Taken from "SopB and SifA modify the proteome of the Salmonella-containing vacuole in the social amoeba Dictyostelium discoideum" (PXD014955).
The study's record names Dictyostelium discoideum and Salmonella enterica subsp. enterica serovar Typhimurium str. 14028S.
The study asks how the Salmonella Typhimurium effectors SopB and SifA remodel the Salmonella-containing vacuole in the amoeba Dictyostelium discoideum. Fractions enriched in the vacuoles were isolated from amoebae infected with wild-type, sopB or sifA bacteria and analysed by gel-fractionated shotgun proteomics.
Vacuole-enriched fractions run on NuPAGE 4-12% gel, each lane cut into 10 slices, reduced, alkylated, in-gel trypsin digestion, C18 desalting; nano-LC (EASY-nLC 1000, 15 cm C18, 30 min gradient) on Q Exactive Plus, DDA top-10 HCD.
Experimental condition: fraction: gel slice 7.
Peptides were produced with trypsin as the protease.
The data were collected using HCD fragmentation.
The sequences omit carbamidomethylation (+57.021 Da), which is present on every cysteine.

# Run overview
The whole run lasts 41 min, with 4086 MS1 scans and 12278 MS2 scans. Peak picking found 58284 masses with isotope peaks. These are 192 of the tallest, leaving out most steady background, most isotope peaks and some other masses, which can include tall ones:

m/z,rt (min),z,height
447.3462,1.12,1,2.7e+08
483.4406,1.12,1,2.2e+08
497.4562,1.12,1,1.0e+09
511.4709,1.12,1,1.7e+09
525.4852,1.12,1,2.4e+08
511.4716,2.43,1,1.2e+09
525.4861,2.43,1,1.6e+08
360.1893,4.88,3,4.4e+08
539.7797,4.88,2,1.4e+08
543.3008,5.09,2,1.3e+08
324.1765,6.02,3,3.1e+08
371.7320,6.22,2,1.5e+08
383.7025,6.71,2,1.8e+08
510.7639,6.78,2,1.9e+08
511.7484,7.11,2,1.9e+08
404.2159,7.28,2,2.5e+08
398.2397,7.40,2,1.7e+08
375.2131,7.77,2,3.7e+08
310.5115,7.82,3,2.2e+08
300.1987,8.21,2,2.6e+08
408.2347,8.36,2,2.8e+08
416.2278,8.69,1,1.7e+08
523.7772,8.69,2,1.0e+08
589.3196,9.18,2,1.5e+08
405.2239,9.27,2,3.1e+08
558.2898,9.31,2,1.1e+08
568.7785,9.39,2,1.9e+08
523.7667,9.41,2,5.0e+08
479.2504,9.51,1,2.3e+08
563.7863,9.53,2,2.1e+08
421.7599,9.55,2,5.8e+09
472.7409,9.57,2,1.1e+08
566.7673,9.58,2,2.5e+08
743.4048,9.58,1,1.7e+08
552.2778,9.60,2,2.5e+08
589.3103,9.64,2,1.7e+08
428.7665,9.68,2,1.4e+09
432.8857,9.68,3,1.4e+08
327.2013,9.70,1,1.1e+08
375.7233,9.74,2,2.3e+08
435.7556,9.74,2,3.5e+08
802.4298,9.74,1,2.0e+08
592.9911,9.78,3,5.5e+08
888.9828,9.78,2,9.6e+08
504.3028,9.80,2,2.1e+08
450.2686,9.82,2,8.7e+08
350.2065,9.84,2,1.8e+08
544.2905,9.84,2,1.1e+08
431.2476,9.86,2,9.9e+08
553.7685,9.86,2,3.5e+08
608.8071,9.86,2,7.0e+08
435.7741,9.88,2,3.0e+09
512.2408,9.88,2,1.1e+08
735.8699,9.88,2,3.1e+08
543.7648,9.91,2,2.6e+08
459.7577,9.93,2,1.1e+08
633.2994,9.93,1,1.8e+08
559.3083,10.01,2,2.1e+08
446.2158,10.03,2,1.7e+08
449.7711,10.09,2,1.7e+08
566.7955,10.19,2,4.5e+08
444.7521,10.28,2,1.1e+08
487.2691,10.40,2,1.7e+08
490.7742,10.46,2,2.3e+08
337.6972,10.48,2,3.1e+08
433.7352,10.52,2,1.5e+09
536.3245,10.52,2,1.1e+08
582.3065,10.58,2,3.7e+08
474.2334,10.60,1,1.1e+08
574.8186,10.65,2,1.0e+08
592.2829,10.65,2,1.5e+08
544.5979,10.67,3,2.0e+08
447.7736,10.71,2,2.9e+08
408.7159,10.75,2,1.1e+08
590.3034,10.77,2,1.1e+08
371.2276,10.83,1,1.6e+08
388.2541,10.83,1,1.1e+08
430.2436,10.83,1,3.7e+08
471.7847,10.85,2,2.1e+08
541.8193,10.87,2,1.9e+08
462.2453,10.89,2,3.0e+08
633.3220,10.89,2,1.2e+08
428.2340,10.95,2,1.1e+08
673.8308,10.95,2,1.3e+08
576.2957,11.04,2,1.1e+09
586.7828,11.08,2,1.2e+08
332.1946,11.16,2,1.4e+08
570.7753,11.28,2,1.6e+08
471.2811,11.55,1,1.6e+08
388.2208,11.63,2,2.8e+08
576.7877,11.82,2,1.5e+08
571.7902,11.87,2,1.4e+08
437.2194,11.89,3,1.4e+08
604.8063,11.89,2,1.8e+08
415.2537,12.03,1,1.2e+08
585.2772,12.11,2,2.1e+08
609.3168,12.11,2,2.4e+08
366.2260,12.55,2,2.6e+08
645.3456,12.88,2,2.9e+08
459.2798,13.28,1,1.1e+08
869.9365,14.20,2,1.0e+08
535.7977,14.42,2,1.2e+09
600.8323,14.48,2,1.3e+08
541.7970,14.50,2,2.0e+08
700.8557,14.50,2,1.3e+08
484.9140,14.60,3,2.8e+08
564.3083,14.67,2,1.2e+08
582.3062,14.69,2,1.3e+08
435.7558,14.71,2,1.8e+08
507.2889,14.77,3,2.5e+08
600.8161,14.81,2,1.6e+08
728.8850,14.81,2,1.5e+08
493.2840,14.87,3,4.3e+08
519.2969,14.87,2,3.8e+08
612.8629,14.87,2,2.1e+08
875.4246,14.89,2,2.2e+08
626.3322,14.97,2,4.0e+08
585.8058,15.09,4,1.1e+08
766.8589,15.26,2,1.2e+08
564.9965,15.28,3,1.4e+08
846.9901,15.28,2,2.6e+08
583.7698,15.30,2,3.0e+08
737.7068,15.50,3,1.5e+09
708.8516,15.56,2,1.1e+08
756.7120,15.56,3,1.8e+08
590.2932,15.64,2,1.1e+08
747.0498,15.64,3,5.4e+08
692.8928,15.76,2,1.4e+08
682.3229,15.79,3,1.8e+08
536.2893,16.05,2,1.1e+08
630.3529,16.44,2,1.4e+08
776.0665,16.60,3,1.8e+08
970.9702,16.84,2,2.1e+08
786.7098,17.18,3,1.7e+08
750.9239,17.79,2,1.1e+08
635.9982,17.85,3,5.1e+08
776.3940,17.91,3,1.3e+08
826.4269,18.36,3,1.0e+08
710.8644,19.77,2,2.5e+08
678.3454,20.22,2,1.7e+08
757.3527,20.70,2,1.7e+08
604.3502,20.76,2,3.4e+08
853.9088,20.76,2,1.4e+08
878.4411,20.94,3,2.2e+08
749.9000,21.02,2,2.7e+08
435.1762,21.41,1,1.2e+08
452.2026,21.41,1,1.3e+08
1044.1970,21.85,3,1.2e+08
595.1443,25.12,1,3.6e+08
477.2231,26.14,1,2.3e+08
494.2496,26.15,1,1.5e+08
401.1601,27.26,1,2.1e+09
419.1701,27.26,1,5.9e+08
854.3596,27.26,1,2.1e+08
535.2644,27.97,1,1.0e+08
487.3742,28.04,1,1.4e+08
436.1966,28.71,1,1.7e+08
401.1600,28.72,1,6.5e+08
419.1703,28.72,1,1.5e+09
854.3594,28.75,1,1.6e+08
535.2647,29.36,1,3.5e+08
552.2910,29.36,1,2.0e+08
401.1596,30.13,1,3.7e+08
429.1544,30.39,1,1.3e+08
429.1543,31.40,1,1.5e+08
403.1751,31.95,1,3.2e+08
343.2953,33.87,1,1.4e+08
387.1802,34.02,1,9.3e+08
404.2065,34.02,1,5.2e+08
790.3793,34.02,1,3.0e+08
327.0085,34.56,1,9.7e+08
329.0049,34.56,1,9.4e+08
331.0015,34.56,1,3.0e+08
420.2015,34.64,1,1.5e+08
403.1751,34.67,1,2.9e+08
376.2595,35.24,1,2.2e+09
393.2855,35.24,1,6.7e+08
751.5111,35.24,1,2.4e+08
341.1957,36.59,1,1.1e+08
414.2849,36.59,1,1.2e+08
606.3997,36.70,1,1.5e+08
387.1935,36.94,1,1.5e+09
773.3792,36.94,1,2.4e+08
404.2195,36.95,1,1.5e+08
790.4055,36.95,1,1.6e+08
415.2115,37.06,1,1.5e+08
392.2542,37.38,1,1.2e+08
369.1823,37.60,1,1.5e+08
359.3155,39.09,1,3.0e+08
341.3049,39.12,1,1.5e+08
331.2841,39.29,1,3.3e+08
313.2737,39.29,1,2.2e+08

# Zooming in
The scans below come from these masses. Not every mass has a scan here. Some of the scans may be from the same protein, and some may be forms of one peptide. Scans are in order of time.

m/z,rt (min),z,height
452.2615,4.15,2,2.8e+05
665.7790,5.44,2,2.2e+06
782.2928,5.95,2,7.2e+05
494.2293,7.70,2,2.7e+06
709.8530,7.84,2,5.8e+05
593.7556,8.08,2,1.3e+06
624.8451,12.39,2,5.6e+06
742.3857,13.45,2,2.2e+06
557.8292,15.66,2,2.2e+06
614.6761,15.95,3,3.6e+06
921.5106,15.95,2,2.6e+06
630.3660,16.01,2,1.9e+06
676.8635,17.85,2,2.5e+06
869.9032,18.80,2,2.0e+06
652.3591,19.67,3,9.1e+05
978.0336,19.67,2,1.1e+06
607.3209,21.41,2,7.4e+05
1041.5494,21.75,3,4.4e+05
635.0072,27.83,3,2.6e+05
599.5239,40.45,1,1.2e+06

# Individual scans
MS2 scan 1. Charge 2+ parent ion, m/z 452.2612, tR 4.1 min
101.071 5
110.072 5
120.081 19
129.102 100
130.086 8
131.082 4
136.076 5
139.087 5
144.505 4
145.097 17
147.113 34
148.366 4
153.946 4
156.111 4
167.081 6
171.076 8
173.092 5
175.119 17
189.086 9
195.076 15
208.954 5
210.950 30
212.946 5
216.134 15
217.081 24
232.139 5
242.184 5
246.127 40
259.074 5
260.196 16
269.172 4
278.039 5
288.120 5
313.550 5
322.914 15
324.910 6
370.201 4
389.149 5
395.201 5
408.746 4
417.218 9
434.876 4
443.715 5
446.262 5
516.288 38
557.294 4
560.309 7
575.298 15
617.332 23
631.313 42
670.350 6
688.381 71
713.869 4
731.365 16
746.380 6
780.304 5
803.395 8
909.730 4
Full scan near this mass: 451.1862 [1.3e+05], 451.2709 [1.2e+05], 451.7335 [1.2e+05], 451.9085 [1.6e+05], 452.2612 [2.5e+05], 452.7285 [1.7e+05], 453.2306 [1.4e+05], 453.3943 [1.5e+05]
Matched peaks: nothing assigned
Possible peptides: no peptide assigned

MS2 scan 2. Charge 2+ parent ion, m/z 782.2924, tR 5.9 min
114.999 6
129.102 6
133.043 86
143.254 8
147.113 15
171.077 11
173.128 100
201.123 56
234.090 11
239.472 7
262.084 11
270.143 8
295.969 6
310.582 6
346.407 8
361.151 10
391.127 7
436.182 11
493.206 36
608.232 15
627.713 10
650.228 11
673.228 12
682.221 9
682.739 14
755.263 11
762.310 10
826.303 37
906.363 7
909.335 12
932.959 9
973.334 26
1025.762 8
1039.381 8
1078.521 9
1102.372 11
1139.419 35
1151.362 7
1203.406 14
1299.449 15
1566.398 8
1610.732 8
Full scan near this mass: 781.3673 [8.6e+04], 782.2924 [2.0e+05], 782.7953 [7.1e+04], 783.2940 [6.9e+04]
Matched peaks:
ion	m/z
y1	147.113
y3	436.182
y4	493.206
y5	608.232
y6	755.263
y7	826.303
y8	973.334
y9	1102.372
y10	1203.406
y11^2+	682.221
b2	201.123
b3	361.151
y1-H2O	129.102
y8-CH4SO	909.335
y11-CH4SO	1299.449
y11-CH4SO^2+	650.228
y11-H2O^2+	673.228
a2	173.128
int(CT-CO)	234.090
int(CT)	262.084
int(CTE)	391.127
immonium C(cam)	133.043
Possible peptides:
  SICTEM[Oxidation]AM[Oxidation]DGCEK	99%

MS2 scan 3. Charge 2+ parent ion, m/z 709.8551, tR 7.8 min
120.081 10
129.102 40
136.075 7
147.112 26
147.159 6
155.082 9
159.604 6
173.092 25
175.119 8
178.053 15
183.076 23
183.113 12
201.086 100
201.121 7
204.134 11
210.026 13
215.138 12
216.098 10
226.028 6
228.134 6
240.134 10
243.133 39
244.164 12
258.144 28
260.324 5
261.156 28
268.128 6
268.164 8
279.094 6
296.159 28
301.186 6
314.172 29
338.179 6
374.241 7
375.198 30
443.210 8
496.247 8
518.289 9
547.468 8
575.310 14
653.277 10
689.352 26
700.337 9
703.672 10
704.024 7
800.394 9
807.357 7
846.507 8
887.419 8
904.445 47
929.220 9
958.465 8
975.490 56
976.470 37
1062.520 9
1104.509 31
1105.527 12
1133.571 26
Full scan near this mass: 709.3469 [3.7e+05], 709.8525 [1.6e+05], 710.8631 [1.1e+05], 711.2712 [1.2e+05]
Matched peaks:
ion	m/z
y1	147.112
y2	261.156
y3	375.198
y5	575.310
y6	689.352
y8	904.445
y9	975.490
y10	1104.509
b2	201.086
b3	314.172
b4	443.210
y1-H2O	129.102
y7-NH3	800.394
y8-NH3	887.419
y9-NH3	958.465
b2-H2O	183.076
b3-H2O	296.159
b5-H2O	496.247
a2	173.092
parent-H2O^2+	700.337
int(SL-H2O)	183.113
int(SL)	201.121
int(LE-CO)	215.138
int(SQ)	216.098
int(LN)	228.134
int(LE)	243.133
Possible peptides:
  EALEASQNSLNNK picked at isotope +1	90%

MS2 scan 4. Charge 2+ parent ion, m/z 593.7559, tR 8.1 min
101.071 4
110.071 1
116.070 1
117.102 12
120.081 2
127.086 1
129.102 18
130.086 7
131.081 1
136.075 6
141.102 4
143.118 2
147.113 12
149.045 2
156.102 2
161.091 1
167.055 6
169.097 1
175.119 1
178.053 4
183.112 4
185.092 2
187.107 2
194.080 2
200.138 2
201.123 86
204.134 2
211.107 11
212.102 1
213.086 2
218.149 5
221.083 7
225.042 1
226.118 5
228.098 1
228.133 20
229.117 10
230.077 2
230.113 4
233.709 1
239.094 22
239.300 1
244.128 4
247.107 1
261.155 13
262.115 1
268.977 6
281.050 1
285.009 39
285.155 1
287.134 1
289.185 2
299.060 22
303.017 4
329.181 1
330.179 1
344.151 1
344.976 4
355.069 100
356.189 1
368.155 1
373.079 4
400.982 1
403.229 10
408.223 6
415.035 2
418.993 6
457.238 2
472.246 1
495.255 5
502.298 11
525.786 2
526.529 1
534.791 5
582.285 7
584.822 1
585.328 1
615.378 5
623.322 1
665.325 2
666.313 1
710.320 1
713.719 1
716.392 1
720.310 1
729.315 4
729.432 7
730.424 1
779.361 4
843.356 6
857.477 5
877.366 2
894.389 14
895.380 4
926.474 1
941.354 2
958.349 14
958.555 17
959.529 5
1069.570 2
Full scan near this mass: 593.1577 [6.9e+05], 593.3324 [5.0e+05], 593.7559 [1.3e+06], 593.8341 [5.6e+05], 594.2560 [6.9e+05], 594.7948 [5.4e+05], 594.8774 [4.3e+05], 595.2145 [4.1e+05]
Matched peaks:
ion	m/z
y1	147.113
y2	261.155
y3	408.223
y4	495.255
y5	582.285
y6	729.315
y7	843.356
b2	229.117
y1-H2O	129.102
y1-NH3	130.086
y2-NH3	244.128
y6-CH4SO	665.325
y7-CH4SO	779.361
y8-CH4SO	894.389
y8-NH3	941.354
b2-H2O	211.107
a2	201.123
immonium F	120.081
Possible peptides:
  DIDNM[Oxidation]SSFNK	99%

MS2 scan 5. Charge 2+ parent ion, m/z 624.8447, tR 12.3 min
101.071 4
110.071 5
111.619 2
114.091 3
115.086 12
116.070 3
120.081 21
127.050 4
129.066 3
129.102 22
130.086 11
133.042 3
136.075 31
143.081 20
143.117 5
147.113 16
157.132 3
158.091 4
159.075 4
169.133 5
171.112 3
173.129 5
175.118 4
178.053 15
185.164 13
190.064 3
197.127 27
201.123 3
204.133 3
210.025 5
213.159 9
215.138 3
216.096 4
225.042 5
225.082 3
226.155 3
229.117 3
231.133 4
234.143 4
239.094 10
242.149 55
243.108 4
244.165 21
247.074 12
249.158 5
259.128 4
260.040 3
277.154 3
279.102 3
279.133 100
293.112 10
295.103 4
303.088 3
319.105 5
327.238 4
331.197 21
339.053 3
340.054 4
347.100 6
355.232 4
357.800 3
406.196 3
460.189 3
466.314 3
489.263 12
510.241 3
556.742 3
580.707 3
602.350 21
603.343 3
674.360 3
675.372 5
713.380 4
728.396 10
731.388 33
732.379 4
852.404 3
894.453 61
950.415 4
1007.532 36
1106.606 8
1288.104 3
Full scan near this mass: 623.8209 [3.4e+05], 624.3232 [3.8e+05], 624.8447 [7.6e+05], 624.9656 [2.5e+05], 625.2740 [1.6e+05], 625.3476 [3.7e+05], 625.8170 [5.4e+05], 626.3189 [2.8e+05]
Matched peaks:
ion	m/z
y1	147.113
y2	244.165
y3	331.197
y5	489.263
y6	602.350
y7	731.388
y8	894.453
y9	1007.532
y10	1106.606
b2	143.081
b3	242.149
b4	355.232
y1-H2O	129.102
y1-NH3	130.086
y2-H2O	226.155
y7-H2O	713.380
a2	115.086
a4	327.238
int(AV-CO)	143.117
int(GT)	159.075
int(AV)	171.112
int(VL-CO)	185.164
int(VL)	213.159
int(LY-CO)	249.158
int(LY)	277.154
int(YE)	293.112
int(LYE)	406.196
immonium Y	136.075
Possible peptides:
  AAVLYEIGTSPK	99%

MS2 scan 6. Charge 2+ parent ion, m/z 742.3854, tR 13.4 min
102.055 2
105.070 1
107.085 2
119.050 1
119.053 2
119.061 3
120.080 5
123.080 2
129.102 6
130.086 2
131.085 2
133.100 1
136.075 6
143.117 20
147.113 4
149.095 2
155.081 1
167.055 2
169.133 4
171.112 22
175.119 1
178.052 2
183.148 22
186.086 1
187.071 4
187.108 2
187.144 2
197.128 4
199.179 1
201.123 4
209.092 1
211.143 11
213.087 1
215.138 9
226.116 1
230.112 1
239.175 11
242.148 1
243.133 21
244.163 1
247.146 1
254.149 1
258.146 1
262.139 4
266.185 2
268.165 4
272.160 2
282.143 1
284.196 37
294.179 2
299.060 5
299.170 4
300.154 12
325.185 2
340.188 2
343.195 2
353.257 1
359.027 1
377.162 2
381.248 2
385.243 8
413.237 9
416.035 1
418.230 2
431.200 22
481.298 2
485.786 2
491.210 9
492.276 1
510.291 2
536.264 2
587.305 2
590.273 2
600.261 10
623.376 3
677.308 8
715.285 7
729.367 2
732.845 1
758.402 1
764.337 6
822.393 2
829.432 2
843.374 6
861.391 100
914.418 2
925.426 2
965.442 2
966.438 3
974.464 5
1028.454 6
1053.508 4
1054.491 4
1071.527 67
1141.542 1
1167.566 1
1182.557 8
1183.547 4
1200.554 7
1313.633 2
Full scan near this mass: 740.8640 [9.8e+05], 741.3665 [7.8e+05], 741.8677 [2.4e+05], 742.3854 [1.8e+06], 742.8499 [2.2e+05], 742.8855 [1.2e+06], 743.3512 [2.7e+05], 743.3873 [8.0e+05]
Matched peaks:
ion	m/z
y1	147.113
y2	262.139
y3	377.162
y4	491.210
y5	590.273
y6	677.308
y7	764.337
y8	861.391
y8^2+	431.200
y9	974.464
y10	1071.527
y10^2+	536.264
y11	1200.554
y12	1313.633
b2	171.112
b3	284.196
b4	413.237
b5	510.291
b6	623.376
y1-H2O	129.102
y1-NH3	130.086
y8-H2O	843.374
y10-H2O	1053.508
y10-NH3	1054.491
y11-H2O	1182.557
y11-NH3	1183.547
b3-H2O	266.185
b5-H2O	492.276
a2	143.117
a4	385.243
int(PI-CO)	183.148
int(SV)	187.108
int(PI)	211.143
int(IE-CO)	215.138
int(IE)	243.133
int(IEP)	340.188
int(PSSVND)	600.261
immonium E	102.055
Possible peptides:
  GLIEPIPSSVNDDK	99%

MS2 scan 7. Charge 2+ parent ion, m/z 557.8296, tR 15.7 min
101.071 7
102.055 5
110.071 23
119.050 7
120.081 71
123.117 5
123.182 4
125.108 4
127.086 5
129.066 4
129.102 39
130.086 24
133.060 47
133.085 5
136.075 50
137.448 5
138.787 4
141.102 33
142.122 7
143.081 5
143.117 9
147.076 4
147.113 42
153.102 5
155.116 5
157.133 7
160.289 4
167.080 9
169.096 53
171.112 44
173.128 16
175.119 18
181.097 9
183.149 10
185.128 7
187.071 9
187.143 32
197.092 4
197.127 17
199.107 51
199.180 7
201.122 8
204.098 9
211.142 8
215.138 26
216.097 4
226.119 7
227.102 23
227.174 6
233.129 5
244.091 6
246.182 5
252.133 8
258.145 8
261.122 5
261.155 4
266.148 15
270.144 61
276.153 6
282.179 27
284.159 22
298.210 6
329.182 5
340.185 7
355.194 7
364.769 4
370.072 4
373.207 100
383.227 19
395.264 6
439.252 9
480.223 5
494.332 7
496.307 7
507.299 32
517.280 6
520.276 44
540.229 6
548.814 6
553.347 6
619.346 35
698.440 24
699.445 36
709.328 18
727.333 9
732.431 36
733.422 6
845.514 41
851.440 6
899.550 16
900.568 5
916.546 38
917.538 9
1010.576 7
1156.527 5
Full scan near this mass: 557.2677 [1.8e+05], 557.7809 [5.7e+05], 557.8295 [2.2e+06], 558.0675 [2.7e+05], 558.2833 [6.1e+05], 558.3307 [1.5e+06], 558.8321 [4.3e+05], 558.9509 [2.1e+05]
Matched peaks:
ion	m/z
y1	147.113
y2	276.153
y3	373.207
y4	520.276
y5	619.346
y6	732.431
y7	845.514
y8	916.546
y9^2+	507.299
b2	199.107
b3	270.144
b4	383.227
b5	496.307
y1-H2O	129.102
y1-NH3	130.086
y2-H2O	258.145
y3-H2O	355.194
b2-H2O	181.097
b3-H2O	252.133
a2	171.112
parent-H2O^2+	548.814
int(PA-CO)	141.102
int(AL-CO)	157.133
int(PA)	169.096
int(AL)	185.128
int(LL-CO)	199.180
int(PE)	227.102
int(LL)	227.174
int(PAL)	282.179
int(ALL)	298.210
int(PALL)	395.264
int(PALLV)	494.332
immonium E	102.055
immonium F	120.081
Possible peptides:
  TPALLVFPEK	99%

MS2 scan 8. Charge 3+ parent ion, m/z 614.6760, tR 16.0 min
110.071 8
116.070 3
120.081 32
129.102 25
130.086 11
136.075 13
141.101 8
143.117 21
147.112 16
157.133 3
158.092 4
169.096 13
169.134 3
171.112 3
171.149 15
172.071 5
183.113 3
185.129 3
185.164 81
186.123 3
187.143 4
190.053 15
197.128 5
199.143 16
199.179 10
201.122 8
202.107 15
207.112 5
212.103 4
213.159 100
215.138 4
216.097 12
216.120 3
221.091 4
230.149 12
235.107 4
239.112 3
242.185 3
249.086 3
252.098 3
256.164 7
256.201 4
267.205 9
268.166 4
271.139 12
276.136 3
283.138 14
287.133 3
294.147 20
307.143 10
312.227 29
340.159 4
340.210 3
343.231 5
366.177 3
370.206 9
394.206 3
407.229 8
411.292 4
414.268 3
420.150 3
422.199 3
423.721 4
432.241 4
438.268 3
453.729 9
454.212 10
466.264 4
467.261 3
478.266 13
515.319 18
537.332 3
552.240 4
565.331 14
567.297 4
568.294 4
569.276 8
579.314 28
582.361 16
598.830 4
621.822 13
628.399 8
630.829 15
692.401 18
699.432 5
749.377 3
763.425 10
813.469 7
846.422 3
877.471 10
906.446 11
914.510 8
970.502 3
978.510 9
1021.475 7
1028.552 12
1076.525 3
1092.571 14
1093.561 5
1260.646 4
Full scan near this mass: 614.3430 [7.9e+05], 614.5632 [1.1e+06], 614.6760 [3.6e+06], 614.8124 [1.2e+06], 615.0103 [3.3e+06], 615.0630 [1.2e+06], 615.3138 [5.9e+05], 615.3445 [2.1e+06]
Matched peaks:
ion	m/z
y1	147.112
y2	294.147
y3	407.229
y4	478.266
y5	579.314
y6	692.401
y7	763.425
y8	877.471
y9	978.510
y10	1092.571
y12	1260.646
y12^2+	630.829
b2	213.159
b3	312.227
b4	411.292
b6	582.361
y1-H2O	129.102
y1-NH3	130.086
y2-CH4SO	230.149
y2-H2O	276.136
y3-CH4SO	343.231
y4-CH4SO	414.268
y5-CH4SO	515.319
y6-CH4SO	628.399
y7-CH4SO	699.432
y12-CH4SO^2+	598.830
y12-H2O^2+	621.822
b6-NH3	565.331
a2	185.164
int(PA-CO)	141.101
int(AL-CO)	157.133
int(PA)	169.096
int(VV-CO)	171.149
int(GN)	172.071
int(AL)	185.129
int(LT-CO)	187.143
int(LT-H2O)	197.128
int(VV)	199.143
int(NP)	212.103
int(LT)	215.138
int(NT)	216.097
int(VVG)	256.164
int(VGN)	271.139
int(NPA)	283.138
int(ANT)	287.133
int(GNPA)	340.159
int(VVGN)	370.206
Possible peptides:
  VLVVGNPANTNALTALM[Oxidation]K	99%

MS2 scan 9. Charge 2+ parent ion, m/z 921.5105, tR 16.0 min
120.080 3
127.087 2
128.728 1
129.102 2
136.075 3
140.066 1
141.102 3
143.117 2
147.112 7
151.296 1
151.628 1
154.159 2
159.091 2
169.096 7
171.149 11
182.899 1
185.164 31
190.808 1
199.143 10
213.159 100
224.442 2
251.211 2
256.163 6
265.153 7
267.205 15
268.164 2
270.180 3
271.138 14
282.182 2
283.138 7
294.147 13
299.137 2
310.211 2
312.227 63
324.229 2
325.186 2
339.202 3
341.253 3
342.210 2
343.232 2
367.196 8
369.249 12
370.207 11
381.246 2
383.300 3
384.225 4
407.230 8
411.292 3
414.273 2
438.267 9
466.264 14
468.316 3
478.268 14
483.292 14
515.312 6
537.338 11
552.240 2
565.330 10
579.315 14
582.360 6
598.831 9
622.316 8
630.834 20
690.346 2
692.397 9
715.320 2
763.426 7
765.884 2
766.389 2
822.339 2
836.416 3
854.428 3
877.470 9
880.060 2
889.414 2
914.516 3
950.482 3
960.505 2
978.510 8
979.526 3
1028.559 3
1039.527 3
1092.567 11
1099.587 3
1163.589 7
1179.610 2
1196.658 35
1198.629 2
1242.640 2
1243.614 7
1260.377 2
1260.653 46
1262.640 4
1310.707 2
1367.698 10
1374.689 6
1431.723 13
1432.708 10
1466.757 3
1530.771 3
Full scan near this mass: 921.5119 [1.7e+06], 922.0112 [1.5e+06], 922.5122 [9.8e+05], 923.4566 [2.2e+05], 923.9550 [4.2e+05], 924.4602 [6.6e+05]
Same neutral mass as scan 8, in a different charge state and at about the same time. Shared peaks include scan 8's y4, y5, y6, y7, y8, y10, y12 and y12^2+.
Matched peaks:
ion	m/z
y1	147.112
y2	294.147
y3	407.230
y4	478.268
y5	579.315
y6	692.397
y7	763.426
y8	877.470
y10	1092.567
y11	1163.589
y12	1260.653
y12^2+	630.834
y13	1374.689
y14	1431.723
y15	1530.771
b2	213.159
b3	312.227
b4	411.292
b5	468.316
b6	582.360
y1-H2O	129.102
y3-CH4SO	343.232
y9-H2O	960.505
y12-CH4SO	1196.658
y12-H2O	1242.640
y12-NH3	1243.614
y12-CH4SO^2+	598.831
y12-NH3^2+	622.316
y13-CH4SO	1310.707
b6-NH3	565.330
a2	185.164
a4	383.300
int(PA-CO)	141.102
int(PA)	169.096
int(VV-CO)	171.149
int(VV)	199.143
int(VVG)	256.163
int(VGN)	271.138
int(NPA)	283.138
int(LVVG)	369.249
int(VVGN)	370.207
Possible peptides:
  VLVVGNPANTNALTALM[Oxidation]K	99%

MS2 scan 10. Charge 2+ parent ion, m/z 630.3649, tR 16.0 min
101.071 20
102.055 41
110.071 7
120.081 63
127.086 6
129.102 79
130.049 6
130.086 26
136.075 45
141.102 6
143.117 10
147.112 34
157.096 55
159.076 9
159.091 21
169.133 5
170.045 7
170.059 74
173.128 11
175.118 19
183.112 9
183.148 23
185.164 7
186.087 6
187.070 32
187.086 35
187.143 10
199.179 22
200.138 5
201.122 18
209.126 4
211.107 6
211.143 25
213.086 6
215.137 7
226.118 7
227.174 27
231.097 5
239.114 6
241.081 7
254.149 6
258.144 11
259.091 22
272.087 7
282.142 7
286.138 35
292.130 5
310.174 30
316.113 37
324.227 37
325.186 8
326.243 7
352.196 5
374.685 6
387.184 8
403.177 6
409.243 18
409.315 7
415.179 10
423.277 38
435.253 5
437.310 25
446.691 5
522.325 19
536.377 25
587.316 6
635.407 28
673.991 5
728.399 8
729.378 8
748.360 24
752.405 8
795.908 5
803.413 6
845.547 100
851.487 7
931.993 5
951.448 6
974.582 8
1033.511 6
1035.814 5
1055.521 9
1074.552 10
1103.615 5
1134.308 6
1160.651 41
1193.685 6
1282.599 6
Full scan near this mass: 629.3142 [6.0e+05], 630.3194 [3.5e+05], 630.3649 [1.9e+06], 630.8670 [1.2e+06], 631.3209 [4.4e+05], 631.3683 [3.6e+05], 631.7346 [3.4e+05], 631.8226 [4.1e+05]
Matched peaks:
ion	m/z
y1	147.112
y2	310.174
y3	409.243
y4	522.325
y5	635.407
y7	845.547
y7^2+	423.277
y8	974.582
y10	1160.651
b2	157.096
b3	286.138
b4	415.179
b8	851.487
y1-NH3	130.086
a2	129.102
a3	258.144
a4	387.184
int(GEE)	316.113
int(PIL)	324.227
int(LLV)	326.243
int(PILL)	437.310
int(PILLV)	536.377
immonium E	102.055
immonium Y	136.075
Possible peptides:
  VGEEPILLVYK	99%

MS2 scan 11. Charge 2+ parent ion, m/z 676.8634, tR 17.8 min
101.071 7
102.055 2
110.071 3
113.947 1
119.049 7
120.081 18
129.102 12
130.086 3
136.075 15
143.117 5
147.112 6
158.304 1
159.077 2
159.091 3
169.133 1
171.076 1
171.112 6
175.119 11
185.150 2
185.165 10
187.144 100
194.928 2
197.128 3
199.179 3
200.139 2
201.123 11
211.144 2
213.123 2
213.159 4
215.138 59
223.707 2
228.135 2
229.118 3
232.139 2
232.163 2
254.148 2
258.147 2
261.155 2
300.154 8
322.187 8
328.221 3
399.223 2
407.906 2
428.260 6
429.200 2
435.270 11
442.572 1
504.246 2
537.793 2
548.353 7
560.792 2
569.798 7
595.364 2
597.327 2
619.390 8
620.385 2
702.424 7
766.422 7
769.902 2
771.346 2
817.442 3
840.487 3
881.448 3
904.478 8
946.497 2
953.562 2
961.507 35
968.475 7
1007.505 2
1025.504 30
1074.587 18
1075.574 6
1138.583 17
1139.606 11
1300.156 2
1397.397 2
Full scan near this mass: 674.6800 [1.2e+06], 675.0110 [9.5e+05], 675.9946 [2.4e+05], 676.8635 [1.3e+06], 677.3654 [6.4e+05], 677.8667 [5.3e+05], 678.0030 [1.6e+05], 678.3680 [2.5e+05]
Matched peaks:
ion	m/z
y1	175.119
y2	322.187
y3	435.270
y4	548.353
y5	619.390
y6	766.422
y7	881.448
y8	968.475
y9	1025.504
y10	1138.583
y10^2+	569.798
b2	215.138
b3	328.221
y6-CH4SO	702.424
y9-CH4SO	961.507
y9-H2O	1007.505
y9-H2O^2+	504.246
y10-CH4SO	1074.587
y10-H2O^2+	560.792
b2-H2O	197.128
a2	187.144
int(LG-CO)	143.117
int(LG)	171.112
immonium F	120.081
Possible peptides:
  TLLGSDM[Oxidation]ALLFR	99%

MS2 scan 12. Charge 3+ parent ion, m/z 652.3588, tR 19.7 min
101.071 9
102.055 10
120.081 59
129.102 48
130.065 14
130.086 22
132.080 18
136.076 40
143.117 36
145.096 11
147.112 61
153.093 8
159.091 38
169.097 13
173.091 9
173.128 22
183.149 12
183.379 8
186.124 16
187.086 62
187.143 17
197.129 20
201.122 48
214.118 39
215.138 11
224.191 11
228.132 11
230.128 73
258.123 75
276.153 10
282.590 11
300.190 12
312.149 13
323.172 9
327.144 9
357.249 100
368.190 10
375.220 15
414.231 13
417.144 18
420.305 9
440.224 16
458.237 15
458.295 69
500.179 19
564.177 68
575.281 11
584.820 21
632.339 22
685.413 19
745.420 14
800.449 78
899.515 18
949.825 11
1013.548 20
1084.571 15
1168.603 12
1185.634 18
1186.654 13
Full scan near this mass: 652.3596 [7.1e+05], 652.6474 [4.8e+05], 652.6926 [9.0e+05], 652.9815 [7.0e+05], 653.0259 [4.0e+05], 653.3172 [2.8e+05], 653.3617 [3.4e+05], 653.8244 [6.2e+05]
Matched peaks:
ion	m/z
y1	147.112
y3	357.249
y4	458.295
y6	685.413
y7	800.449
y8	899.515
y9	1013.548
y11	1185.634
b2	258.123
b4	458.237
y1-H2O	129.102
y1-NH3	130.086
y11-NH3	1168.603
y11-NH3^2+	584.820
b3-H2O	327.144
b4-H2O	440.224
a2	230.128
int(TA-CO)	145.096
int(TA)	173.091
int(SL-CO)	173.128
int(VN-CO)	186.124
int(SL)	201.122
int(VN)	214.118
int(QV)	228.132
int(SLV)	300.190
int(SLVN)	414.231
immonium Q	101.071
immonium W	159.091
Possible peptides:
  AWSLVNVTANVDQVTPIK	99%

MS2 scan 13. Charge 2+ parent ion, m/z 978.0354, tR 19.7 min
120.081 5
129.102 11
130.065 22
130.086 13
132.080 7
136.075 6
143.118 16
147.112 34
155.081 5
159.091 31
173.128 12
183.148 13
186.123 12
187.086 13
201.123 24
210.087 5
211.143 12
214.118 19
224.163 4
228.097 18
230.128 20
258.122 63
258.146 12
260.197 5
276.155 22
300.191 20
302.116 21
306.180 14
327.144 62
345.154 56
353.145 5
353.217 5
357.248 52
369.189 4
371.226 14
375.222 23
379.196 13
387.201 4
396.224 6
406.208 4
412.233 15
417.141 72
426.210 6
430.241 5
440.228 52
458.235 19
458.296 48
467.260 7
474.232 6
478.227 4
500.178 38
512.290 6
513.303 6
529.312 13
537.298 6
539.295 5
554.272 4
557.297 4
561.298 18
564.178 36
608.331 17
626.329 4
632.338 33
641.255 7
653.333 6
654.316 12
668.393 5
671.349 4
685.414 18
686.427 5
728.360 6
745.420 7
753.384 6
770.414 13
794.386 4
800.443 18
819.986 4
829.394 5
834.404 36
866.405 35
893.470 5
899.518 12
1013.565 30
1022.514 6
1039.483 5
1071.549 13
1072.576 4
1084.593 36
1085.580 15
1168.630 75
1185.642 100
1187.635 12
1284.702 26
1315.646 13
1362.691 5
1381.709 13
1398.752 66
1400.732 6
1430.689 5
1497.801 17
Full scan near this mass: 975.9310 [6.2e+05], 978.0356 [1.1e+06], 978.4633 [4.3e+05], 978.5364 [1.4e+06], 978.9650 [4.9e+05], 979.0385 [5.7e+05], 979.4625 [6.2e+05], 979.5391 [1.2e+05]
The same neutral mass as scan 12, at another charge and at about the same time. The peaks in common include scan 12's y1, y3, y4, y6, y7, y8, y9 and y11.
Matched peaks:
ion	m/z
y1	147.112
y2	260.197
y3	357.248
y4	458.296
y6	685.414
y7	800.443
y8	899.518
y9	1013.565
y10	1084.593
y11	1185.642
y12	1284.702
y13	1398.752
y14	1497.801
b2	258.122
b3	345.154
b4	458.235
b6	671.349
b7	770.414
y1-H2O	129.102
y1-NH3	130.086
y6-NH3	668.393
y11-NH3	1168.630
y13-NH3	1381.709
b3-H2O	327.144
b4-H2O	440.228
b5-H2O	539.295
b6-H2O	653.333
b6-NH3	654.316
b7-NH3	753.384
a2	230.128
a4	430.241
int(SL-CO)	173.128
int(PI-CO)	183.148
int(VN-CO)	186.123
int(SL)	201.123
int(PI)	211.143
int(VN)	214.118
int(SLV)	300.191
int(WSL-H2O)	369.189
int(WSL)	387.201
immonium W	159.091
Possible peptides:
  AWSLVNVTANVDQVTPIK	99%

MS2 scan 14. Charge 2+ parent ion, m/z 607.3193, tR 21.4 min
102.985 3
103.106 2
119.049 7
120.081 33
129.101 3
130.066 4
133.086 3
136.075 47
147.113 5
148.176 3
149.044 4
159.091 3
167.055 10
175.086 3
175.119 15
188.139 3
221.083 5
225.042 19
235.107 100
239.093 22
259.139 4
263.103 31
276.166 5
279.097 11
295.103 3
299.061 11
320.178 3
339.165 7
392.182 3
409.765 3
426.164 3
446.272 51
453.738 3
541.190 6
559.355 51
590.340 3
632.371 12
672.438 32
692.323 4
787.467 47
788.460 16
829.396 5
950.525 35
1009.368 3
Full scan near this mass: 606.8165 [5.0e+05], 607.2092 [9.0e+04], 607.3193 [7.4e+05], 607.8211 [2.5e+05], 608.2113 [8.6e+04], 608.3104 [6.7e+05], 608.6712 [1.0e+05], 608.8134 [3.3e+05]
Matched peaks:
ion	m/z
y1	175.119
y2	276.166
y4	446.272
y5	559.355
y6	672.438
y7	787.467
y8	950.525
b2	263.103
b3	426.164
b4	541.190
y2-NH3	259.139
a2	235.107
int(YD)	279.097
int(YDI)	392.182
immonium F	120.081
immonium Y	136.075
Possible peptides:
  DFYDILGITR picked at isotope +1	99%

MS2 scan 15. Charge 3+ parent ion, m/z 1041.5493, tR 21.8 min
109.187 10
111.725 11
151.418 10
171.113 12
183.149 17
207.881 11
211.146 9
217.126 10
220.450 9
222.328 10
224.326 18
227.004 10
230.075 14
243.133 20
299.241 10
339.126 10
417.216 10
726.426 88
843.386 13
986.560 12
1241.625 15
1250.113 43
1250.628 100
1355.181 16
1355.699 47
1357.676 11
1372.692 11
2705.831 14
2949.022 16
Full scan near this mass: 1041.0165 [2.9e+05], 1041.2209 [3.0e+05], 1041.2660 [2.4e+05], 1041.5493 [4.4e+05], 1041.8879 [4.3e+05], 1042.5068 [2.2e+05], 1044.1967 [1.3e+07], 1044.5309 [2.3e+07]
Matched peaks:
ion	m/z
y3	417.216
y6	726.426
y8	986.560
y21^2+	1250.113
y23^2+	1355.181
b2	171.113
y21-NH3^2+	1241.625
Possible peptides:
  GLIEPIPSSVNDDKWLNEQFIPLVQNR picked at isotope +1	60%

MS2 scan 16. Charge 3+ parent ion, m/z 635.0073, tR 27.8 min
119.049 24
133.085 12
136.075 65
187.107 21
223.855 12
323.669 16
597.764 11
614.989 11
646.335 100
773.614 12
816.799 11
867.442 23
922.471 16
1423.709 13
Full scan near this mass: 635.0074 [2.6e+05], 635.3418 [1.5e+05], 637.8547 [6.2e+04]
Matched peaks: nothing assigned
Possible peptides: no reliable match

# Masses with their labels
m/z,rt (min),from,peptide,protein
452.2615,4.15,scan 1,unknown,-
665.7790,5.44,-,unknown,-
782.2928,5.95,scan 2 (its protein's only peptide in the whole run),SICTEM[Oxidation]AM[Oxidation]DGCEK,p80 (rests on one peptide)
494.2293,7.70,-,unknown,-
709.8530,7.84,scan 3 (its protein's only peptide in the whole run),EALEASQNSLNNK picked at isotope +1,ctxB (rests on one peptide)
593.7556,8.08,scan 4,DIDNM[Oxidation]SSFNK,vatH
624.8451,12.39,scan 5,AAVLYEIGTSPK,Zinc-containing alcohol dehydrogenase (Q75JW6)
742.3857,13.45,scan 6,GLIEPIPSSVNDDK,mdhA
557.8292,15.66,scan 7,TPALLVFPEK,Thioredoxin domain-containing protein (Q54BW3)
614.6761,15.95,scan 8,VLVVGNPANTNALTALM[Oxidation]K,mdhA
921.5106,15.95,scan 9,VLVVGNPANTNALTALM[Oxidation]K,mdhA
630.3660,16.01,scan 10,VGEEPILLVYK,Thioredoxin domain-containing protein (Q54BW3)
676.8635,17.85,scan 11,TLLGSDM[Oxidation]ALLFR,Zinc-containing alcohol dehydrogenase (Q75JW6)
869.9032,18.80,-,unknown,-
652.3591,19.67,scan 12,AWSLVNVTANVDQVTPIK,mdhA
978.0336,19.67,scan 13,AWSLVNVTANVDQVTPIK,mdhA
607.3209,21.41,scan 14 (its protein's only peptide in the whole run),DFYDILGITR picked at isotope +1,Heat shock protein DnaJ family protein (Q54SQ0) (rests on one peptide)
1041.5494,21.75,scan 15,GLIEPIPSSVNDDKWLNEQFIPLVQNR picked at isotope +1 (uncertain),"mdhA, if the peptide is right"
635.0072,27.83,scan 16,unknown,-
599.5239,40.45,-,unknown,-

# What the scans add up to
- Scans 5 and 11: 2 peptides of Zinc-containing alcohol dehydrogenase (DDB_G0272184, Q75JW6). These scans cover residues 6-17 and 114-125 of its 321 residues.
- Scans 6, 8, 9, 12 and 13: 3 peptides of Probable malate dehydrogenase 1 (mdhA, Q54GE6). These scans cover residues 46-63, 183-200 and 264-277 of its 391 residues. Scan 15 may belong here too.
- Scans 7 and 10: 2 peptides of Thioredoxin domain-containing protein (DDB_G0293378, Q54BW3). These scans cover residues 216-226 and 328-337 of its 417 residues.